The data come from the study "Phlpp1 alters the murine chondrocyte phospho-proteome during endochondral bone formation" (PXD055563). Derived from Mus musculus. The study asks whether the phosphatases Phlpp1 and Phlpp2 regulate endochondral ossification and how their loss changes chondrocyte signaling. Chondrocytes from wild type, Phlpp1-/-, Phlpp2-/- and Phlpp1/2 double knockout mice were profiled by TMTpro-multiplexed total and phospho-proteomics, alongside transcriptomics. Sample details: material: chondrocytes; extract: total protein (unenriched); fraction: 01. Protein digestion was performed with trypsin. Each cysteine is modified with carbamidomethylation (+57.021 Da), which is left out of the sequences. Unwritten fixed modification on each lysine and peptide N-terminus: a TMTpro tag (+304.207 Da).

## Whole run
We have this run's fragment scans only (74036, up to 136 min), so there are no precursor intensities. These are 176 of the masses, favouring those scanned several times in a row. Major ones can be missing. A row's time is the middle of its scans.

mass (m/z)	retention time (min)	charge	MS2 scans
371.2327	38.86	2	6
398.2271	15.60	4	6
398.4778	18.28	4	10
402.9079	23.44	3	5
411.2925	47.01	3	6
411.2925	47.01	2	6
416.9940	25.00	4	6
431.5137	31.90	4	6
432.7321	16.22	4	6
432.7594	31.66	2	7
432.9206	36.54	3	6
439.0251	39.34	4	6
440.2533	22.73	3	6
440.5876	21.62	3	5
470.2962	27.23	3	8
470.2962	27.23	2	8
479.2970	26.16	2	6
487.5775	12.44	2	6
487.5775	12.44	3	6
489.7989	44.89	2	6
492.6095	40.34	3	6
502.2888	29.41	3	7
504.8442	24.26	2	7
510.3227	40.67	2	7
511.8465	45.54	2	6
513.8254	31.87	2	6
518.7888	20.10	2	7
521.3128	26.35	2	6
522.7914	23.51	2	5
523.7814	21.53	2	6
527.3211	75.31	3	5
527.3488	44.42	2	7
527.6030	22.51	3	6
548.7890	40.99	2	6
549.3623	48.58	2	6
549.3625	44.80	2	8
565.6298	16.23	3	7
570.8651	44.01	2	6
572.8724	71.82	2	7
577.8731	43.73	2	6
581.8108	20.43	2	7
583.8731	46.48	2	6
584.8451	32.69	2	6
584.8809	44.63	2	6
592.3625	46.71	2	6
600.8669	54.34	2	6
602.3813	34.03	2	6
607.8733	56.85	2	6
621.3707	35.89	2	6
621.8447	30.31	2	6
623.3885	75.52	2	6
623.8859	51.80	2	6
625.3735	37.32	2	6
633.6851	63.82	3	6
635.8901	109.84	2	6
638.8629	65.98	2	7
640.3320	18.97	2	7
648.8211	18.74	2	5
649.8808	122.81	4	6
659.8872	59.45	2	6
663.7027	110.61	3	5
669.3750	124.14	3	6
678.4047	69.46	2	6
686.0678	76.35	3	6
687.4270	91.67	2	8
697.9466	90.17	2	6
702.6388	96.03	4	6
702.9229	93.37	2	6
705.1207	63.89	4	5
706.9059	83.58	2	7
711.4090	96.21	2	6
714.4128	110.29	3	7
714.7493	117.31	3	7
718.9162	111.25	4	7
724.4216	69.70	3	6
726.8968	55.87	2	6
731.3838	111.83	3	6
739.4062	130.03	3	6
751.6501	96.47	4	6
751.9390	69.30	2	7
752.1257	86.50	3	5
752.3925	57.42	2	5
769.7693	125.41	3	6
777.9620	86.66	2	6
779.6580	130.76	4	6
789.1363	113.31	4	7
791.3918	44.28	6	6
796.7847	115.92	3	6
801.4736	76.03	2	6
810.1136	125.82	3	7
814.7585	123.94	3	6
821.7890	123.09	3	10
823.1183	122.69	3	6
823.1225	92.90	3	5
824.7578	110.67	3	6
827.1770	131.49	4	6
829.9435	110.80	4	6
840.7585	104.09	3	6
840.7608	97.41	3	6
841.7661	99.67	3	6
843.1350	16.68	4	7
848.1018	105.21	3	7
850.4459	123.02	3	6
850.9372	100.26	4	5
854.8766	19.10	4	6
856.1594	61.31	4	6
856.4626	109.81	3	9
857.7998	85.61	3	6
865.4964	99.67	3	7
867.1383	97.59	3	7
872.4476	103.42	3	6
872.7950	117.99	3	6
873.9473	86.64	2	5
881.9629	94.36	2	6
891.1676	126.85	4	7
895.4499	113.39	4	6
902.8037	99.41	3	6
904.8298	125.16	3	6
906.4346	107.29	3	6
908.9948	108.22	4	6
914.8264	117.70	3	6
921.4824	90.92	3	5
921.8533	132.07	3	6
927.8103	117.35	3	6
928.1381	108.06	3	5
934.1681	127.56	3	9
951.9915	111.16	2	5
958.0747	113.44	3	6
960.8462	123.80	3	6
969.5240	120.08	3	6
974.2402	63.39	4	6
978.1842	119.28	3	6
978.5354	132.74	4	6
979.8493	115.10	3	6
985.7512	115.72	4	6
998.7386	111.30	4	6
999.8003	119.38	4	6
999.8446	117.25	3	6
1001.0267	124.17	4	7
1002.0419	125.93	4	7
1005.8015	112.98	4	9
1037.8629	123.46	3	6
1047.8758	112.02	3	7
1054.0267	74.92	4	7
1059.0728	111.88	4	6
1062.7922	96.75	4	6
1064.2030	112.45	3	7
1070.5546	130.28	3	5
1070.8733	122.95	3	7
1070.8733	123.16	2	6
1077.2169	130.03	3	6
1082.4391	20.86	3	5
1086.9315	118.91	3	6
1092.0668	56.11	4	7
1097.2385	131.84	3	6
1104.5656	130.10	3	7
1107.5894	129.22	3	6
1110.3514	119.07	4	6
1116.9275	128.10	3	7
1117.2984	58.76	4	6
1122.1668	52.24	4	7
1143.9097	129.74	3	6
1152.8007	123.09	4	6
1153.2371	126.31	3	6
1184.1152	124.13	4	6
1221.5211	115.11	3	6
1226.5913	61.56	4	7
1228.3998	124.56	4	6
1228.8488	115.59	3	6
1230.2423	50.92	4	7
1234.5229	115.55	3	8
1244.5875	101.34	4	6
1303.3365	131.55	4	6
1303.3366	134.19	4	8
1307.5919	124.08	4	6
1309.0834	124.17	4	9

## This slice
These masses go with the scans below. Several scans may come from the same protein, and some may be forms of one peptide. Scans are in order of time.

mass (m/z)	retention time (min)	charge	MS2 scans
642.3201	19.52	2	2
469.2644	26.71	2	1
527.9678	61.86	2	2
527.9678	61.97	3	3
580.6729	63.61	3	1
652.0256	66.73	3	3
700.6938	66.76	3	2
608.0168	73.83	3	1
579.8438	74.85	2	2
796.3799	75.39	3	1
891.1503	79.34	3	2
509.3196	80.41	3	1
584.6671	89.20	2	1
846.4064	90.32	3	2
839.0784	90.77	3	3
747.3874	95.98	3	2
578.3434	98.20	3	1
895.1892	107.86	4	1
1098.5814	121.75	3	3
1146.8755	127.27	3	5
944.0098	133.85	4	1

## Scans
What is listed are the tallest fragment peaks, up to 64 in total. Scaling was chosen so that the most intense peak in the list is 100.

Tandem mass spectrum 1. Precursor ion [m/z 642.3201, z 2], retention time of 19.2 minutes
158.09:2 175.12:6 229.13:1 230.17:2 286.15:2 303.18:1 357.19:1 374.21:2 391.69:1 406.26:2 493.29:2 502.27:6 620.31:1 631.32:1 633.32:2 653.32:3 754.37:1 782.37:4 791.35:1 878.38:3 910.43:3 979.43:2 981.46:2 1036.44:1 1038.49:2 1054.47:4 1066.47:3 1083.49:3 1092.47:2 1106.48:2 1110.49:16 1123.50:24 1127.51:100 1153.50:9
Interpretation: TSCEQAGAR
Probability correct: 0.99
Next best: none in contention
Peak assignments:
* 175.12 = y1+
* 303.18 = y3+
* 374.21 = y4+
* 502.27 = y5+
* 631.32 = y6+
* 791.35 = y7+
* 878.38 = y8+
* 406.26 = b1+
* 493.29 = b2+
* 653.32 = b3+
* 782.37 = b4+
* 910.43 = b5+
* 981.46 = b6+
* 1038.49 = b7+
* 158.09 = y1-NH3+
* 229.13 = y2-NH3+
* 286.15 = y3-NH3+
* 357.19 = y4-NH3+
* 754.37 = a4+
* 633.32 = precursor-H2O++

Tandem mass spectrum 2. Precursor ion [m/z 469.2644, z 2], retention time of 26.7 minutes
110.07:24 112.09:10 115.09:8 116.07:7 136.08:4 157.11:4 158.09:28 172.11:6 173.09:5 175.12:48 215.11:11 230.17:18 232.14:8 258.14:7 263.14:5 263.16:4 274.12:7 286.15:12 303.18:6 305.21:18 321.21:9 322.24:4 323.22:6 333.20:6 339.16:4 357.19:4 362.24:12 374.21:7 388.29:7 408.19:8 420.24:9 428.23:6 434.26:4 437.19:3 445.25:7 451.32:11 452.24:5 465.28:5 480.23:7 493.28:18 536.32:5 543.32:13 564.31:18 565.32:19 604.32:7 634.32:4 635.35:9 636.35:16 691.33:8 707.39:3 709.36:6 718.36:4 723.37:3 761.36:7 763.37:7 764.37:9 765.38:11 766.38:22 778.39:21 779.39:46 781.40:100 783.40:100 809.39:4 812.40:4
Interpretation: GMAAAGR
Probability correct: 0.99
Next best: none in contention
Peak assignments:
* 175.12 = y1+
* 232.14 = y2+
* 303.18 = y3+
* 374.21 = y4+
* 445.25 = y5+
* 362.24 = b1+
* 493.28 = b2+
* 564.31 = b3+
* 635.35 = b4+
* 157.11 = y1-H2O+
* 158.09 = y1-NH3+
* 215.11 = y2-NH3+
* 286.15 = y3-NH3+
* 357.19 = y4-NH3+
* 428.23 = y5-NH3+
* 465.28 = a2+
* 536.32 = a3+
* 274.12 = int(MAA)
* 112.09 = immonium R-NH3
* 305.21 = intact tag

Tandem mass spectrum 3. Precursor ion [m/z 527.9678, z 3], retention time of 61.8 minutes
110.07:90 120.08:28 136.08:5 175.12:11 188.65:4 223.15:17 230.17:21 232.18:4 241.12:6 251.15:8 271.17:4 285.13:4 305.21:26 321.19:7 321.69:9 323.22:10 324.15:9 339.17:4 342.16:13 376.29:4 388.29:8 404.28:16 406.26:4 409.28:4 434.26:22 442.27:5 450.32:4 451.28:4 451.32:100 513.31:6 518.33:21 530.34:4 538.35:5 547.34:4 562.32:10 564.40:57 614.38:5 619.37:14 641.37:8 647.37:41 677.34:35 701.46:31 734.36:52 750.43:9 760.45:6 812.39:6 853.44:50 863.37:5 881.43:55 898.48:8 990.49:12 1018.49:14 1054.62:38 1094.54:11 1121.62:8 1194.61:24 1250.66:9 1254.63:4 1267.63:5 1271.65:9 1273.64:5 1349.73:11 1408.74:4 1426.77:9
Interpretation: EQN[Deamidated]GFHIK
Probability correct: 0.99
Next best: none in contention
Peak assignments:
* 451.32 = y1+
* 564.40 = y2+
* 701.46 = y3+
* 434.26 = b1+
* 562.32 = b2+
* 677.34 = b3+
* 734.36 = b4+
* 881.43 = b5+
* 1018.49 = b6+
* 406.26 = a1+
* 853.44 = a5+
* 990.49 = a6+
* 223.15 = int(HI-CO)
* 251.15 = int(HI)
* 285.13 = int(FH)
* 342.16 = int(GFH)
* 110.07 = immonium H
* 120.08 = immonium F
* 305.21 = intact tag

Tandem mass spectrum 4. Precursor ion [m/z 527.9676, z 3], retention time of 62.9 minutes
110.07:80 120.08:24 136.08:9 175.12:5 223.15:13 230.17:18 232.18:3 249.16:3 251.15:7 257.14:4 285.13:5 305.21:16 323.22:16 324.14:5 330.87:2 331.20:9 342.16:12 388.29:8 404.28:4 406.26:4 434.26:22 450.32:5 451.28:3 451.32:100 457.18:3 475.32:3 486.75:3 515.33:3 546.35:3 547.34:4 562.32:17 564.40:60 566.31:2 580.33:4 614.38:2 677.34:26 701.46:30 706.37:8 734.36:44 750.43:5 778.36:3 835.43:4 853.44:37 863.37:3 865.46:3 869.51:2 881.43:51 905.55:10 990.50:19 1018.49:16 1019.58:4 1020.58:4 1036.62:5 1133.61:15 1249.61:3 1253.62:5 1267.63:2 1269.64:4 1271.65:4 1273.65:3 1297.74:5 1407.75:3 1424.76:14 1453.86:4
Same precursor as scan 3. Shared peaks include that scan's b2+, b3+, b4+, b5+, b6+, y1+, y2+ and y3+.
Interpretation: EQN[Deamidated]GFHIK
Probability correct: 0.99
Next best: none in contention
Peak assignments:
* 451.32 = y1+
* 564.40 = y2+
* 701.46 = y3+
* 905.55 = y5+
* 1020.58 = y6+
* 434.26 = b1+
* 562.32 = b2+
* 677.34 = b3+
* 734.36 = b4+
* 881.43 = b5+
* 1018.49 = b6+
* 566.31 = y7-NH3++
* 406.26 = a1+
* 706.37 = a4+
* 853.44 = a5+
* 990.50 = a6+
* 223.15 = int(HI-CO)
* 251.15 = int(HI)
* 257.14 = int(FH-CO)
* 285.13 = int(FH)
* 342.16 = int(GFH)
* 457.18 = int(N[Deamidated]GFH)
* 110.07 = immonium H
* 120.08 = immonium F
* 305.21 = intact tag

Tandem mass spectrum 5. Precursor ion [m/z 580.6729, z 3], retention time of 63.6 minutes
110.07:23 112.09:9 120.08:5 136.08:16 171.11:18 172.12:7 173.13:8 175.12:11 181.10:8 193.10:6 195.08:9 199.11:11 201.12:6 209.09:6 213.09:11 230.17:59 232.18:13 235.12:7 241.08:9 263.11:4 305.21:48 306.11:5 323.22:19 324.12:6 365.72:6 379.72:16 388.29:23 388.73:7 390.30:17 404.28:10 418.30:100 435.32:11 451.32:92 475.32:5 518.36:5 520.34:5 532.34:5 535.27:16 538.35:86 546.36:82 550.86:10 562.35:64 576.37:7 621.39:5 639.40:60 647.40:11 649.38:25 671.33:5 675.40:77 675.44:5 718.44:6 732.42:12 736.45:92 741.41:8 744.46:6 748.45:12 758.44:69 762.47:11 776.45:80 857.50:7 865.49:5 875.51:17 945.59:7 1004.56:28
Interpretation: LQETVEPTSK
Probability correct: 0.99
Next best: none in contention
Peak assignments:
* 451.32 = y1+
* 538.35 = y2+
* 639.40 = y3+
* 736.45 = y4+
* 865.49 = y5+
* 418.30 = b1+
* 546.36 = b2+
* 675.40 = b3+
* 776.45 = b4+
* 875.51 = b5+
* 1004.56 = b6+
* 520.34 = y2-H2O+
* 621.39 = y3-H2O+
* 718.44 = y4-H2O+
* 758.44 = b4-H2O+
* 857.50 = b5-H2O+
* 390.30 = a1+
* 518.36 = a2+
* 647.40 = a3+
* 748.45 = a4+
* 171.11 = int(PT-CO)
* 173.13 = int(TV-CO)
* 181.10 = int(PT-H2O)
* 199.11 = int(PT)
* 201.12 = int(TV)
* 305.21 = intact tag

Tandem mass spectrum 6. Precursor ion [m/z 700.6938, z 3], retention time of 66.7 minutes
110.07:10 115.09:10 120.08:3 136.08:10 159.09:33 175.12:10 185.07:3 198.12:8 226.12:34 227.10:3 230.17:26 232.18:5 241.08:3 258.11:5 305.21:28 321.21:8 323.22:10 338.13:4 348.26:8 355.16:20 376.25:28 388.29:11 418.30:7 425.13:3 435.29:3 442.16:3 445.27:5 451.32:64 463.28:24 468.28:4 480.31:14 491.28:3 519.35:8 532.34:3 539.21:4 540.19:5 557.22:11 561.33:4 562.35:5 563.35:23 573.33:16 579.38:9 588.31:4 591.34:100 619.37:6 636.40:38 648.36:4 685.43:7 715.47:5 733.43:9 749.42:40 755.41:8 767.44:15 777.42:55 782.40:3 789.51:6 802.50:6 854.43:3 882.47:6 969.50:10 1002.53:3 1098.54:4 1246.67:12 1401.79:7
Interpretation: ASQWPQESDMGQK
Probability correct: 0.99
Next best: none in contention
Peak assignments:
* 451.32 = y1+
* 579.38 = y2+
* 636.40 = y3+
* 767.44 = y4+
* 882.47 = y5+
* 969.50 = y6+
* 1098.54 = y7+
* 376.25 = b1+
* 463.28 = b2+
* 591.34 = b3+
* 777.42 = b4+
* 1002.53 = b6+
* 562.35 = y2-NH3+
* 619.37 = y3-NH3+
* 749.42 = y4-H2O+
* 445.27 = b2-H2O+
* 573.33 = b3-H2O+
* 348.26 = a1+
* 435.29 = a2+
* 563.35 = a3+
* 198.12 = int(PQ-CO)
* 226.12 = int(PQ)
* 258.11 = int(QE)
* 355.16 = int(PQE)
* 557.22 = int(PQESD)
* 159.09 = immonium W
* 305.21 = intact tag

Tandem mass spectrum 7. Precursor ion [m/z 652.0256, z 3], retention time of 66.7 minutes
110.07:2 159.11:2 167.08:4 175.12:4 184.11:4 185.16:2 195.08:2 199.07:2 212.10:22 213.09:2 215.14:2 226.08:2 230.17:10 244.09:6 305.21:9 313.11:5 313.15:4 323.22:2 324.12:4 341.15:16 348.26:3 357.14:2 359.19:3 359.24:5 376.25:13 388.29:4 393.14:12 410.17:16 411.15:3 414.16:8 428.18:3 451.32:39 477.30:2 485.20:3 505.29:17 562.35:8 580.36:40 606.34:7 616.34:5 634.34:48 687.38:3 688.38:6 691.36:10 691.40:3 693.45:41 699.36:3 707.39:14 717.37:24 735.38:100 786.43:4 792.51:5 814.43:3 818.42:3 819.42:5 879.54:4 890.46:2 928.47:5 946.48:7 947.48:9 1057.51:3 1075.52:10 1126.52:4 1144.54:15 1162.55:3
Interpretation: AEETPNESVLEK
Probability correct: 0.99
Next best: none in contention
Peak assignments:
* 451.32 = y1+
* 580.36 = y2+
* 693.45 = y3+
* 792.51 = y4+
* 879.54 = y5+
* 376.25 = b1+
* 505.29 = b2+
* 634.34 = b3+
* 735.38 = b4+
* 946.48 = b6+
* 1075.52 = b7+
* 1162.55 = b8+
* 562.35 = y2-H2O+
* 717.37 = b4-H2O+
* 814.43 = b5-H2O+
* 928.47 = b6-H2O+
* 1057.51 = b7-H2O+
* 1144.54 = b8-H2O+
* 348.26 = a1+
* 477.30 = a2+
* 606.34 = a3+
* 707.39 = a4+
* 184.11 = int(PN-CO)
* 212.10 = int(PN)
* 226.08 = int(NE-H2O)
* 244.09 = int(NE)
* 313.15 = int(TPN)
* 341.15 = int(PNE)
* 428.18 = int(PNES)
* 305.21 = intact tag

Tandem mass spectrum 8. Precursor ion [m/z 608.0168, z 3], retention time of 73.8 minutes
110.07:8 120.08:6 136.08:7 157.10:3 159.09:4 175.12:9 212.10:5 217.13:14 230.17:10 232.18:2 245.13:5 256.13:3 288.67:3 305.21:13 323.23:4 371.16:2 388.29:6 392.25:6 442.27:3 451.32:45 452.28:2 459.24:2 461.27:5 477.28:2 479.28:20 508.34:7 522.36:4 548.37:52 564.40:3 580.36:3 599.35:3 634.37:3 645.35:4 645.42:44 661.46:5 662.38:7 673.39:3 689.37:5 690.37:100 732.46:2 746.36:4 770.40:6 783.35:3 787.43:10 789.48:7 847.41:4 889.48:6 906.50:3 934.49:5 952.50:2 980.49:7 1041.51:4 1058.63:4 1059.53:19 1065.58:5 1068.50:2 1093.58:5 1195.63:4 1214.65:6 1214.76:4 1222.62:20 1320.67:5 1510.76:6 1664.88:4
Interpretation: SSPNPFVGSPPK
Probability correct: 0.99
Next best: none in contention
Peak assignments:
* 451.32 = y1+
* 548.37 = y2+
* 645.42 = y3+
* 732.46 = y4+
* 789.48 = y5+
* 392.25 = b1+
* 479.28 = b2+
* 690.37 = b4+
* 787.43 = b5+
* 934.49 = b6+
* 461.27 = b2-H2O+
* 770.40 = b5-NH3+
* 662.38 = a4+
* 906.50 = a6+
* 157.10 = int(VG)
* 212.10 = int(PN)
* 217.13 = int(PF-CO)
* 245.13 = int(PF)
* 120.08 = immonium F
* 305.21 = intact tag

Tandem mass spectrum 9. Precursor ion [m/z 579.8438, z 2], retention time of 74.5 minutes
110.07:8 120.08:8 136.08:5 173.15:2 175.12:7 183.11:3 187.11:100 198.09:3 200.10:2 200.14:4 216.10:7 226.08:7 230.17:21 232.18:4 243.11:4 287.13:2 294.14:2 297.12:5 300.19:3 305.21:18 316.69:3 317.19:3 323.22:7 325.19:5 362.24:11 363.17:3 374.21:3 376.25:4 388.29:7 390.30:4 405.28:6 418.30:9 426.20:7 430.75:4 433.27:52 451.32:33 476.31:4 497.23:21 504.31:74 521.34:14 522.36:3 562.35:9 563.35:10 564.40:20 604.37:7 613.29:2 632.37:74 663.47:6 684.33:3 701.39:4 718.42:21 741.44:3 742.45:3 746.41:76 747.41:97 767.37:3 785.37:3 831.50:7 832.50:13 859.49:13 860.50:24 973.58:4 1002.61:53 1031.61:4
Interpretation: none found

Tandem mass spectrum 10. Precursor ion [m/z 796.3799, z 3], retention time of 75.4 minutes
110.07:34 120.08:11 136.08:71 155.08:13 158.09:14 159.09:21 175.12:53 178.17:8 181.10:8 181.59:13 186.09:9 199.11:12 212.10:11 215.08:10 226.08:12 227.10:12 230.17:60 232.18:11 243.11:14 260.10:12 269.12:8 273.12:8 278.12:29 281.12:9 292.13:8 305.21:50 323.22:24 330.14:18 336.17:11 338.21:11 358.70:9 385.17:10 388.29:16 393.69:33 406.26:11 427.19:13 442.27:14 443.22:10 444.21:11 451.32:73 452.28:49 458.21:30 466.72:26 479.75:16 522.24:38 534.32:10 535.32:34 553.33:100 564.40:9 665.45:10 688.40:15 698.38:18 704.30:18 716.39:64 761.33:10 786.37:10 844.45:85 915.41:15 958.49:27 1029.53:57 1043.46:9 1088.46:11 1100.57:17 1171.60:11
Interpretation: FTYQNAAAQPETGPGGSQCV
Probability correct: 0.99
Next best: none in contention
Peak assignments:
* 278.12 = y2+
* 704.30 = y7+
* 761.33 = y8+
* 1088.46 = y11+
* 452.28 = b1+
* 553.33 = b2+
* 716.39 = b3+
* 844.45 = b4+
* 958.49 = b5+
* 1029.53 = b6+
* 1100.57 = b7+
* 1171.60 = b8+
* 260.10 = y2-H2O+
* 535.32 = b2-H2O+
* 698.38 = b3-H2O+
* 688.40 = a3+
* 155.08 = int(GP)
* 158.09 = int(NA-CO)
* 186.09 = int(NA)
* 199.11 = int(PE-CO)
* 212.10 = int(GPG)
* 227.10 = int(PE)
* 243.11 = int(QN)
* 269.12 = int(GPGG)
* 273.12 = int(GSQ)
* 292.13 = int(YQ)
* 330.14 = int(GGSQ)
* 385.17 = int(PETG)
* 427.19 = int(PGGSQ)
* 120.08 = immonium F
* 136.08 = immonium Y
* 305.21 = intact tag

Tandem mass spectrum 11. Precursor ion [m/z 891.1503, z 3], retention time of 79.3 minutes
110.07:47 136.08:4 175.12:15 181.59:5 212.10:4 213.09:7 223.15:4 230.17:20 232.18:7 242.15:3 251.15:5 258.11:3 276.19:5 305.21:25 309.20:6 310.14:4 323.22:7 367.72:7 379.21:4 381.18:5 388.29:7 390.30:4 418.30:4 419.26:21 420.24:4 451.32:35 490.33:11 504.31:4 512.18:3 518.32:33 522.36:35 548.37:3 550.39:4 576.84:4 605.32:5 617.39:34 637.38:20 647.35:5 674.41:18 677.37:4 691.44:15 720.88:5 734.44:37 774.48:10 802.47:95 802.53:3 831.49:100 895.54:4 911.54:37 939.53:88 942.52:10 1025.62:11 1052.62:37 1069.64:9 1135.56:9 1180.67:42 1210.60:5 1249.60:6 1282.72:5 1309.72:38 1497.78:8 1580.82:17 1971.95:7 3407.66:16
Interpretation: NVVGQHLQEMGTIEPPDAK
Probability correct: 0.99
Next best: none in contention
Peak assignments:
* 451.32 = y1+
* 522.36 = y2+
* 637.38 = y3+
* 734.44 = y4+
* 367.72 = y4++
* 831.49 = y5+
* 419.26 = b1+
* 518.32 = b2+
* 617.39 = b3+
* 674.41 = b4+
* 802.47 = b5+
* 939.53 = b6+
* 1052.62 = b7+
* 1180.67 = b8+
* 1309.72 = b9+
* 720.88 = b10++
* 1497.78 = b11+
* 942.52 = y6-H2O+
* 1580.82 = b12-H2O+
* 490.33 = a2+
* 774.48 = a5+
* 911.54 = a6+
* 213.09 = int(PD)
* 223.15 = int(HL-CO)
* 242.15 = int(LQ)
* 251.15 = int(HL)
* 258.11 = int(QE)
* 310.14 = int(PPD)
* 379.21 = int(QHL)
* 381.18 = int(PPDA)
* 110.07 = immonium H
* 305.21 = intact tag

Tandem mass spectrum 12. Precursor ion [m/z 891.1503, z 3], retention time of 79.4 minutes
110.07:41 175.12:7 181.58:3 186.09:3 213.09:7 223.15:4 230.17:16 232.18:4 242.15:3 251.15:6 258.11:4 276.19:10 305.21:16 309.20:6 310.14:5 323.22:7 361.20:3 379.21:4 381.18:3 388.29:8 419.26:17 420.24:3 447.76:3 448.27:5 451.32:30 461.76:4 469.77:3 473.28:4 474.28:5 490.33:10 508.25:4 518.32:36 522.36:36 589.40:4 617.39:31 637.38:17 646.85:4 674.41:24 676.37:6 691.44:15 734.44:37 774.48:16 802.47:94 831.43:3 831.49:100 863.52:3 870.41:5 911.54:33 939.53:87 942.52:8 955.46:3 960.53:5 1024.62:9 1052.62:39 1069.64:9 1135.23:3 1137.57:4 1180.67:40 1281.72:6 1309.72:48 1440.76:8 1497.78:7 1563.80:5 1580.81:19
The same precursor as scan 11 and at about the same time. The peaks in common include scan 11's b8+, b9+, b11+, y1+, y2+, y3+, y4+ and y5+.
Interpretation: NVVGQHLQEMGTIEPPDAK
Probability correct: 0.99
Next best: none in contention
Peak assignments:
* 451.32 = y1+
* 522.36 = y2+
* 637.38 = y3+
* 734.44 = y4+
* 831.49 = y5+
* 960.53 = y6+
* 419.26 = b1+
* 518.32 = b2+
* 617.39 = b3+
* 674.41 = b4+
* 802.47 = b5+
* 939.53 = b6+
* 1052.62 = b7+
* 1180.67 = b8+
* 1309.72 = b9+
* 1440.76 = b10+
* 1497.78 = b11+
* 942.52 = y6-H2O+
* 461.76 = b6-NH3++
* 646.85 = b9-NH3++
* 1580.81 = b12-H2O+
* 490.33 = a2+
* 589.40 = a3+
* 774.48 = a5+
* 911.54 = a6+
* 1024.62 = a7+
* 1281.72 = a9+
* 186.09 = int(GQ)
* 213.09 = int(PD)
* 223.15 = int(HL-CO)
* 242.15 = int(LQ)
* 251.15 = int(HL)
* 258.11 = int(QE)
* 310.14 = int(PPD)
* 379.21 = int(QHL)
* 381.18 = int(PPDA)
* 508.25 = int(HLQE)
* 110.07 = immonium H
* 305.21 = intact tag

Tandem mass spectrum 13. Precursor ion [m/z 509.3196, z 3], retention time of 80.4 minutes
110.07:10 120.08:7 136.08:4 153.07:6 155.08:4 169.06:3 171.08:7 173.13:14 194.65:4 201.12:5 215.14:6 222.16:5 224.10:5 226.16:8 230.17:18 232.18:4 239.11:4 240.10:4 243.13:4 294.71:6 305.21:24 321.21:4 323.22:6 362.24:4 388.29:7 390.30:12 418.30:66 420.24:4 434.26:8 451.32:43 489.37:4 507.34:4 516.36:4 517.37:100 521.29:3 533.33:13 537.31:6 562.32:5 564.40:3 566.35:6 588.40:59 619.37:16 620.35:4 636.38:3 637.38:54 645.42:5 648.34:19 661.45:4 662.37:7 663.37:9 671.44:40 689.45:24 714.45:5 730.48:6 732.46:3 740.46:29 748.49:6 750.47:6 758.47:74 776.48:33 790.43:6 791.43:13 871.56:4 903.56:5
Interpretation: LVATSLEGK
Probability correct: 0.99
Next best: none in contention
Peak assignments:
* 451.32 = y1+
* 226.16 = y1++
* 637.38 = y3+
* 750.47 = y4+
* 418.30 = b1+
* 517.37 = b2+
* 588.40 = b3+
* 689.45 = b4+
* 776.48 = b5+
* 619.37 = y3-H2O+
* 732.46 = y4-H2O+
* 671.44 = b4-H2O+
* 758.47 = b5-H2O+
* 871.56 = b6-H2O+
* 390.30 = a1+
* 489.37 = a2+
* 661.45 = a4+
* 748.49 = a5+
* 173.13 = int(SL-CO)
* 201.12 = int(SL)
* 215.14 = int(LE-CO)
* 243.13 = int(LE)
* 305.21 = intact tag

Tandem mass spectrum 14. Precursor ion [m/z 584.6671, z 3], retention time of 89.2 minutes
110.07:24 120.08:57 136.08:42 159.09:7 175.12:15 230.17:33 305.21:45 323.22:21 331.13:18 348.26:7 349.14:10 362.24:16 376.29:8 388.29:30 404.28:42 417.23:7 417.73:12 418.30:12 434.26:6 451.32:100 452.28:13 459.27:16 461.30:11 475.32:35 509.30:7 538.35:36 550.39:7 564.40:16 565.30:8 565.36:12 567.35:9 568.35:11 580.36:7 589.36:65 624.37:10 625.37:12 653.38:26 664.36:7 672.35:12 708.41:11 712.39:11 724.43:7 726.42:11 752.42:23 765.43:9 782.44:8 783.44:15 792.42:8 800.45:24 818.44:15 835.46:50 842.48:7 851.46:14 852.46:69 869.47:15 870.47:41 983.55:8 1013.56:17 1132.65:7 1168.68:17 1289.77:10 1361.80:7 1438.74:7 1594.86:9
Interpretation: GLNYTVFDSK
Probability correct: 0.99
Next best: none in contention
Peak assignments:
* 451.32 = y1+
* 538.35 = y2+
* 653.38 = y3+
* 800.45 = y4+
* 362.24 = b1+
* 475.32 = b2+
* 589.36 = b3+
* 752.42 = b4+
* 782.44 = y4-H2O+
* 835.46 = b5-H2O+
* 724.43 = a4+
* 120.08 = immonium F
* 136.08 = immonium Y
* 305.21 = intact tag

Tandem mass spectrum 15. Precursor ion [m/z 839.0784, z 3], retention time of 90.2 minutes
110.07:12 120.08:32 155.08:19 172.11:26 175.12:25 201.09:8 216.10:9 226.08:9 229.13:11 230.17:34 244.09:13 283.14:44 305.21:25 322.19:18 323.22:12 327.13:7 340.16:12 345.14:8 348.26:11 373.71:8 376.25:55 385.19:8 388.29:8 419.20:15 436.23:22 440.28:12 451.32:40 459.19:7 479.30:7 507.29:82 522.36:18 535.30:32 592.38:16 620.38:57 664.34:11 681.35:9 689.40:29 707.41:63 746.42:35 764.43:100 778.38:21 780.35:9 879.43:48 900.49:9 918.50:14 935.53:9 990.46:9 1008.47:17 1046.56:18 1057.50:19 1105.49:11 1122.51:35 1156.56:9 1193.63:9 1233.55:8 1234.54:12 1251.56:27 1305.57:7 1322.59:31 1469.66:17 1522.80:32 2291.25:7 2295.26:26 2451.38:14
Interpretation: AMLSGPGQFAENETNEVNFR
Probability correct: 0.99
Next best: none in contention
Peak assignments:
* 175.12 = y1+
* 322.19 = y2+
* 436.23 = y3+
* 535.30 = y4+
* 664.34 = y5+
* 778.38 = y6+
* 879.43 = y7+
* 1008.47 = y8+
* 1122.51 = y9+
* 1251.56 = y10+
* 1322.59 = y11+
* 1469.66 = y12+
* 376.25 = b1+
* 507.29 = b2+
* 620.38 = b3+
* 707.41 = b4+
* 764.43 = b5+
* 918.50 = b7+
* 1046.56 = b8+
* 1193.63 = b9+
* 419.20 = y3-NH3+
* 990.46 = y8-H2O+
* 1105.49 = y9-NH3+
* 1233.55 = y10-H2O+
* 1234.54 = y10-NH3+
* 1305.57 = y11-NH3+
* 689.40 = b4-H2O+
* 746.42 = b5-H2O+
* 900.49 = b7-H2O+
* 348.26 = a1+
* 479.30 = a2+
* 592.38 = a3+
* 155.08 = int(GP)
* 201.09 = int(AE)
* 216.10 = int(TN)
* 226.08 = int(EN-H2O)
* 244.09 = int(EN)
* 283.14 = int(PGQ)
* 327.13 = int(NET-H2O)
* 340.16 = int(GPGQ)
* 345.14 = int(NET)
* 120.08 = immonium F
* 305.21 = intact tag

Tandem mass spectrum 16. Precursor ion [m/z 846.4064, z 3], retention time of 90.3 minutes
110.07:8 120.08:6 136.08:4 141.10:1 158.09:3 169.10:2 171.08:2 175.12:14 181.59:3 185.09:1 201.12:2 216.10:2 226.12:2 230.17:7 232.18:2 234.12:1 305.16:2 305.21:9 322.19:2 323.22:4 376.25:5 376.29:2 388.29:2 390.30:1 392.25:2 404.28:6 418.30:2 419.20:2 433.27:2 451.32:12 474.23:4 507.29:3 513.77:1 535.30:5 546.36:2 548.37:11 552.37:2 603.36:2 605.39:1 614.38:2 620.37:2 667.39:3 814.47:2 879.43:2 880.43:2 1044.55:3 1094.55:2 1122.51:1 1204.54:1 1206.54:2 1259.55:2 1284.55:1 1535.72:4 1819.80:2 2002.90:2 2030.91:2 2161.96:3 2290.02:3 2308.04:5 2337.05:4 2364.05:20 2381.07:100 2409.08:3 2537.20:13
Interpretation: AMLSGPGQFAENETNEVNFR with a sodium ion in place of a proton (+21.982 Da); the site is not settled
Probability correct: 0.40
Next best: none in contention
Peak assignments:
* 175.12 = y1+
* 322.19 = y2+
* 535.30 = y4+
* 879.43 = y7+
* 1122.51 = y9+
* 2030.91 = y18+
* 2161.96 = y19+
* 376.25 = b1+
* 507.29 = b2+
* 620.37 = b3+
* 2002.90 = b16+
* 158.09 = y1-NH3+
* 305.16 = y2-NH3+
* 419.20 = y3-NH3+
* 2537.20 = precursor+
* 120.08 = immonium F
* 305.21 = intact tag
* 880.43 = y7+ isotope

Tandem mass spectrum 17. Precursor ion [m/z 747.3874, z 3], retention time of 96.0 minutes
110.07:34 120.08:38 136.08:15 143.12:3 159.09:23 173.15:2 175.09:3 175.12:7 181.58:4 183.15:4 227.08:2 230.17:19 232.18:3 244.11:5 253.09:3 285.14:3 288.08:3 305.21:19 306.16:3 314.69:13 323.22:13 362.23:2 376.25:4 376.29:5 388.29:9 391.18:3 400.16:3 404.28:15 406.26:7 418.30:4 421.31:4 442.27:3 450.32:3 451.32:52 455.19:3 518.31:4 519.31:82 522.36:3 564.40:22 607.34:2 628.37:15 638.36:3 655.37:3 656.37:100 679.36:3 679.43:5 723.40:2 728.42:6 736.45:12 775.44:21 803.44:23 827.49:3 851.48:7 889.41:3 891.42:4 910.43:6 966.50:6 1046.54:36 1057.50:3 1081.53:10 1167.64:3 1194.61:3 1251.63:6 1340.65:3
Interpretation: VDHFWGLDDDGDLK
Probability correct: 0.99
Next best: none in contention
Peak assignments:
* 451.32 = y1+
* 564.40 = y2+
* 679.43 = y3+
* 736.45 = y4+
* 851.48 = y5+
* 966.50 = y6+
* 1081.53 = y7+
* 1194.61 = y8+
* 1251.63 = y9+
* 404.28 = b1+
* 519.31 = b2+
* 656.37 = b3+
* 803.44 = b4+
* 1046.54 = b6+
* 910.43 = y13-NH3++
* 638.36 = b3-H2O+
* 376.29 = a1+
* 628.37 = a3+
* 775.44 = a4+
* 244.11 = int(WG)
* 253.09 = int(DH)
* 285.14 = int(HF)
* 288.08 = int(DDG)
* 391.18 = int(FWG)
* 400.16 = int(DHF)
* 110.07 = immonium H
* 120.08 = immonium F
* 159.09 = immonium W
* 305.21 = intact tag

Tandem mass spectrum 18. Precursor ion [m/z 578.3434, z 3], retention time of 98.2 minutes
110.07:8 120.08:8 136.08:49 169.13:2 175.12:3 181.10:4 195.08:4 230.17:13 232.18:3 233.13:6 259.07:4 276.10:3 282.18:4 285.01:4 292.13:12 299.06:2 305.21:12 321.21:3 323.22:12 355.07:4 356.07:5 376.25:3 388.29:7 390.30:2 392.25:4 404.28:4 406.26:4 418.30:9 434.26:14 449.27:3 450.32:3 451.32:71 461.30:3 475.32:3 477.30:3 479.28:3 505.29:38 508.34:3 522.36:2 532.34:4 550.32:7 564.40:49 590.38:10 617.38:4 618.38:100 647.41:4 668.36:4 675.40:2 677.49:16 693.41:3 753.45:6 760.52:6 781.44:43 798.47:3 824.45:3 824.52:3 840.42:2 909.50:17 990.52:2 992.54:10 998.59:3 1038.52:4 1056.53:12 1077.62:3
Interpretation: EALYQM[Oxidation]LLK
Probability correct: 0.99
Next best: none in contention
Peak assignments:
* 451.32 = y1+
* 564.40 = y2+
* 677.49 = y3+
* 824.52 = y4+
* 434.26 = b1+
* 505.29 = b2+
* 618.38 = b3+
* 781.44 = b4+
* 909.50 = b5+
* 1056.53 = b6+
* 760.52 = y4-CH4SO+
* 992.54 = b6-CH4SO+
* 1038.52 = b6-H2O+
* 406.26 = a1+
* 477.30 = a2+
* 590.38 = a3+
* 753.45 = a4+
* 276.10 = int(QM[Oxidation])
* 292.13 = int(YQ)
* 136.08 = immonium Y
* 305.21 = intact tag

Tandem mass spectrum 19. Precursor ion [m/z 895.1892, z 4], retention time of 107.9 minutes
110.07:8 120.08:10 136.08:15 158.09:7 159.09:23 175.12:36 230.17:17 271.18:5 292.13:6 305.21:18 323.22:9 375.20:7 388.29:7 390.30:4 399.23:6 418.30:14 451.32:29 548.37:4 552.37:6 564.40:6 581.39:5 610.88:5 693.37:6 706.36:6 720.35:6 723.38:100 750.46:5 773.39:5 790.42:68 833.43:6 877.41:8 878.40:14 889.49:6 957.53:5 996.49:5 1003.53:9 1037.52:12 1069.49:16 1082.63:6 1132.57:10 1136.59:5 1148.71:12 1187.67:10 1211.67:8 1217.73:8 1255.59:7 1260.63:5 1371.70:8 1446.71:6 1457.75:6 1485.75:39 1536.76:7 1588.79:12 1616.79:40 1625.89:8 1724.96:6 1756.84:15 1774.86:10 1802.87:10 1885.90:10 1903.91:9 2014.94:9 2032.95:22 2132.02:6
Interpretation: SEKEECNMWTEVWQENVPGSFGGIR
Probability correct: 0.99
Next best: none in contention
Peak assignments:
* 175.12 = y1+
* 693.37 = y7+
* 790.42 = y8+
* 889.49 = y9+
* 1003.53 = y10+
* 1132.57 = y11+
* 1260.63 = y12+
* 1446.71 = y13+
* 773.39 = y14++
* 1082.63 = b4+
* 1211.67 = b5+
* 1371.70 = b6+
* 1485.75 = b7+
* 1616.79 = b8+
* 1802.87 = b9+
* 1903.91 = b10+
* 2032.95 = b11+
* 2132.02 = b12+
* 158.09 = y1-NH3+
* 271.18 = y2-NH3+
* 1885.90 = b10-H2O+
* 2014.94 = b11-H2O+
* 1457.75 = a7+
* 1588.79 = a8+
* 1774.86 = a9+
* 292.13 = int(GSF)
* 120.08 = immonium F
* 159.09 = immonium W
* 305.21 = intact tag

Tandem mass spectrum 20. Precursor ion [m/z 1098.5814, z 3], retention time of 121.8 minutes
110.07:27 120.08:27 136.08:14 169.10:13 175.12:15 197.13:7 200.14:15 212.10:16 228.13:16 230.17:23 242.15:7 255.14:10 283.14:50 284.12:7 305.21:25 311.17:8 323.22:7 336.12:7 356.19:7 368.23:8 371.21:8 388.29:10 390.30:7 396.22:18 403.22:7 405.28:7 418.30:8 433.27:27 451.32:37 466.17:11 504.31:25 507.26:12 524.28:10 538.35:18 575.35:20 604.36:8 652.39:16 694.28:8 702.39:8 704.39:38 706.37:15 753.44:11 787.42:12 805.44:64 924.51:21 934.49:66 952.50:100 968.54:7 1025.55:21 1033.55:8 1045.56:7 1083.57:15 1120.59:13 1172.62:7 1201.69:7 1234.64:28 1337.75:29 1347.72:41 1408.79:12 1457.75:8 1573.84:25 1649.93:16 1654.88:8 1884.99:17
Interpretation: QAAETFPANIQVVYDGLFGTNTNSK
Probability correct: 0.99
Next best: none in contention
Peak assignments:
* 451.32 = y1+
* 538.35 = y2+
* 652.39 = y3+
* 753.44 = y4+
* 968.54 = y6+
* 1025.55 = y7+
* 1172.62 = y8+
* 1457.75 = y11+
* 433.27 = b1+
* 504.31 = b2+
* 575.35 = b3+
* 704.39 = b4+
* 805.44 = b5+
* 952.50 = b6+
* 1120.59 = b8+
* 1234.64 = b9+
* 1347.72 = b10+
* 787.42 = b5-H2O+
* 934.49 = b6-H2O+
* 405.28 = a1+
* 924.51 = a6+
* 169.10 = int(PA)
* 200.14 = int(NI-CO)
* 228.13 = int(NI)
* 242.15 = int(IQ)
* 283.14 = int(PAN)
* 336.12 = int(YDG)
* 356.19 = int(NIQ)
* 396.22 = int(PANI)
* 524.28 = int(PANIQ)
* 120.08 = immonium F
* 136.08 = immonium Y
* 305.21 = intact tag

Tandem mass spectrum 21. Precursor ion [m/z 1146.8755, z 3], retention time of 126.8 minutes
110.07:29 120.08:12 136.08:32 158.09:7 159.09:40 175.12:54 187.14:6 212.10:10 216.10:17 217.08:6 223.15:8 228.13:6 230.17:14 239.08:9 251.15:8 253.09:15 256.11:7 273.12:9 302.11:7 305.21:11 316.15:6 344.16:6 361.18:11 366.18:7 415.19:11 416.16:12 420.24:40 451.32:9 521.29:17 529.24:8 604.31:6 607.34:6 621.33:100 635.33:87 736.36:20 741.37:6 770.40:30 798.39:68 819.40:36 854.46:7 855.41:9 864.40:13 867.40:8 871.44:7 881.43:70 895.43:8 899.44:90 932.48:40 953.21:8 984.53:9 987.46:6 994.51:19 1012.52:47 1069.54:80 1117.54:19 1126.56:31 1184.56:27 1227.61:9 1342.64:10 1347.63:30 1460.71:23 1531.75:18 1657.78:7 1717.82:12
Interpretation: DTNYTLNTDSLDW[Oxidation]ALYDHLMDFLADR
Probability correct: 0.70
Next best: DTNYTLNTDSLDWALYDHLM[Oxidation]DFLADR, probability 0.25
Peak assignments for the first candidate:
* 175.12 = y1+
* 361.18 = y3+
* 621.33 = y5+
* 736.36 = y6+
* 867.40 = y7+
* 1117.54 = y9+
* 420.24 = b1+
* 521.29 = b2+
* 635.33 = b3+
* 798.39 = b4+
* 899.44 = b5+
* 1012.52 = b6+
* 1126.56 = b7+
* 1227.61 = b8+
* 1342.64 = b9+
* 1657.78 = b12+
* 158.09 = y1-NH3+
* 273.12 = y2-NH3+
* 344.16 = y3-NH3+
* 604.31 = y5-NH3+
* 881.43 = b5-H2O+
* 994.51 = b6-H2O+
* 607.34 = a3+
* 770.40 = a4+
* 871.44 = a5+
* 984.53 = a6+
* 216.10 = int(TN)
* 217.08 = int(TD)
* 223.15 = int(HL-CO)
* 228.13 = int(LN)
* 251.15 = int(HL)
* 253.09 = int(DH)
* 316.15 = int(DSL)
* 366.18 = int(DHL)
* 416.16 = int(YDH)
* 529.24 = int(LYDH)
* 110.07 = immonium H
* 120.08 = immonium F
* 136.08 = immonium Y
* 159.09 = immonium W
* 305.21 = intact tag

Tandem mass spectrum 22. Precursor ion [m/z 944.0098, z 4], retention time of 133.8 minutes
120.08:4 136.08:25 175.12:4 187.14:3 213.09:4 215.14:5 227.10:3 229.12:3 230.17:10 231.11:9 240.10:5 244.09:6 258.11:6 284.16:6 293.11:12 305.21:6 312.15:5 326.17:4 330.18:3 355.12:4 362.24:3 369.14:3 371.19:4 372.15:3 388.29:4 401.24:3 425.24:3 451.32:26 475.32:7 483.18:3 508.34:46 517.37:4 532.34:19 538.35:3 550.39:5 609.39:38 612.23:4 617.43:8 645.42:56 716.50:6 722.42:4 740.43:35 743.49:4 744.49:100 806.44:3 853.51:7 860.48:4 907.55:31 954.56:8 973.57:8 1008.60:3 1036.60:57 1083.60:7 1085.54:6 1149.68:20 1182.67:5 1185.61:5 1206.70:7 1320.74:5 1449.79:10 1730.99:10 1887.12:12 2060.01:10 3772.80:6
Interpretation: GLGLVYELGNEQDQQELVSTLVETLMTGK
Probability correct: 0.99
Next best: none in contention
Peak assignments:
* 451.32 = y1+
* 508.34 = y2+
* 609.39 = y3+
* 740.43 = y4+
* 853.51 = y5+
* 954.56 = y6+
* 1083.60 = y7+
* 1182.67 = y8+
* 362.24 = b1+
* 475.32 = b2+
* 532.34 = b3+
* 645.42 = b4+
* 744.49 = b5+
* 907.55 = b6+
* 1036.60 = b7+
* 1149.68 = b8+
* 1206.70 = b9+
* 1320.74 = b10+
* 1449.79 = b11+
* 722.42 = y4-H2O+
* 2060.01 = b16-H2O+
* 617.43 = a4+
* 716.50 = a5+
* 1008.60 = a7+
* 187.14 = int(TL-CO)
* 215.14 = int(TL)
* 229.12 = int(VE)
* 240.10 = int(EQ-H2O)
* 244.09 = int(NE)
* 258.11 = int(EQ)
* 293.11 = int(YE)
* 371.19 = int(QEL)
* 372.15 = int(NEQ)
* 401.24 = int(LVST)
* 136.08 = immonium Y
* 305.21 = intact tag

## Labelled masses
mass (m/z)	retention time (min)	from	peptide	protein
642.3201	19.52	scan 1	TSCEQAGAR	Sun1
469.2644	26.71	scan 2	GMAAAGR	Dab2
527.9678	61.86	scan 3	EQN[Deamidated]GFHIK	Dab2
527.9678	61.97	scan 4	EQN[Deamidated]GFHIK	Dab2
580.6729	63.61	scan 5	LQETVEPTSK	Nasp
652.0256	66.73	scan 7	AEETPNESVLEK	Nasp
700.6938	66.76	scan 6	ASQWPQESDMGQK	Sun1
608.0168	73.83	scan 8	SSPNPFVGSPPK	Dab2
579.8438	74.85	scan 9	unknown	-
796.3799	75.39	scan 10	FTYQNAAAQPETGPGGSQCV	Tnfrsf10b
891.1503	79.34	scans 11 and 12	NVVGQHLQEMGTIEPPDAK	Sun1
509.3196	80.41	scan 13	LVATSLEGK	Dnaaf10
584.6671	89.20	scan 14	GLNYTVFDSK	Dnaaf10
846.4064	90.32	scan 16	AMLSGPGQFAENETNEVNFR and a sodium ion in place of a proton (+21.982 Da), position not fixed by the fragments (only a guess)	Eloc, if the peptide is right
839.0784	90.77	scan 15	AMLSGPGQFAENETNEVNFR	Eloc
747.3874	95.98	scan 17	VDHFWGLDDDGDLK	Sun1
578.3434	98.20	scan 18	EALYQM[Oxidation]LLK	Tnfrsf10b
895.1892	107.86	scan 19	SEKEECNMWTEVWQENVPGSFGGIR	Ecpas
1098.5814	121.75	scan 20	QAAETFPANIQVVYDGLFGTNTNSK	Ecpas
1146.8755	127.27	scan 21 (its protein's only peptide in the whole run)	DTNYTLNTDSLDW[Oxidation]ALYDHLMDFLADR (site uncertain)	C1qbp (rests on one peptide)
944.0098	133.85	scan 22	GLGLVYELGNEQDQQELVSTLVETLMTGK	Ecpas

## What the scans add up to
- Scans 1, 6, 11, 12 and 17: 4 peptides of SUN domain-containing protein 1 (Sun1, Q9D666). These scans cover residues 147-160, 481-493, 538-556 and 633-641 of its 913 residues.
- Scans 2, 3, 4 and 8: 3 peptides of Disabled homolog 2 (Dab2, P98078). These scans cover residues 78-84 and 385-404 of its 766 residues.
- Scans 5 and 7: 2 peptides of Nuclear autoantigenic sperm protein (Nasp, Q99MD9). These scans cover residues 194-203 and 476-487 of its 773 residues.
- Scans 10 and 18: 2 peptides of Tumor necrosis factor receptor superfamily member 10B (Tnfrsf10b, Q9QZM4). These scans cover residues 314-322 and 362-381 of its 381 residues.
- Scans 13 and 14: 2 peptides of Dynein axonemal assembly factor 10 (Dnaaf10, Q8BGF3). These scans cover residues 16-25 and 227-235 of its 357 residues.
- Scans 19, 20 and 22: 3 peptides of Proteasome adapter and scaffold protein ECM29 (Ecpas, Q6PDI5). These scans cover residues 341-365, 1003-1031 and 1493-1517 of its 1840 residues.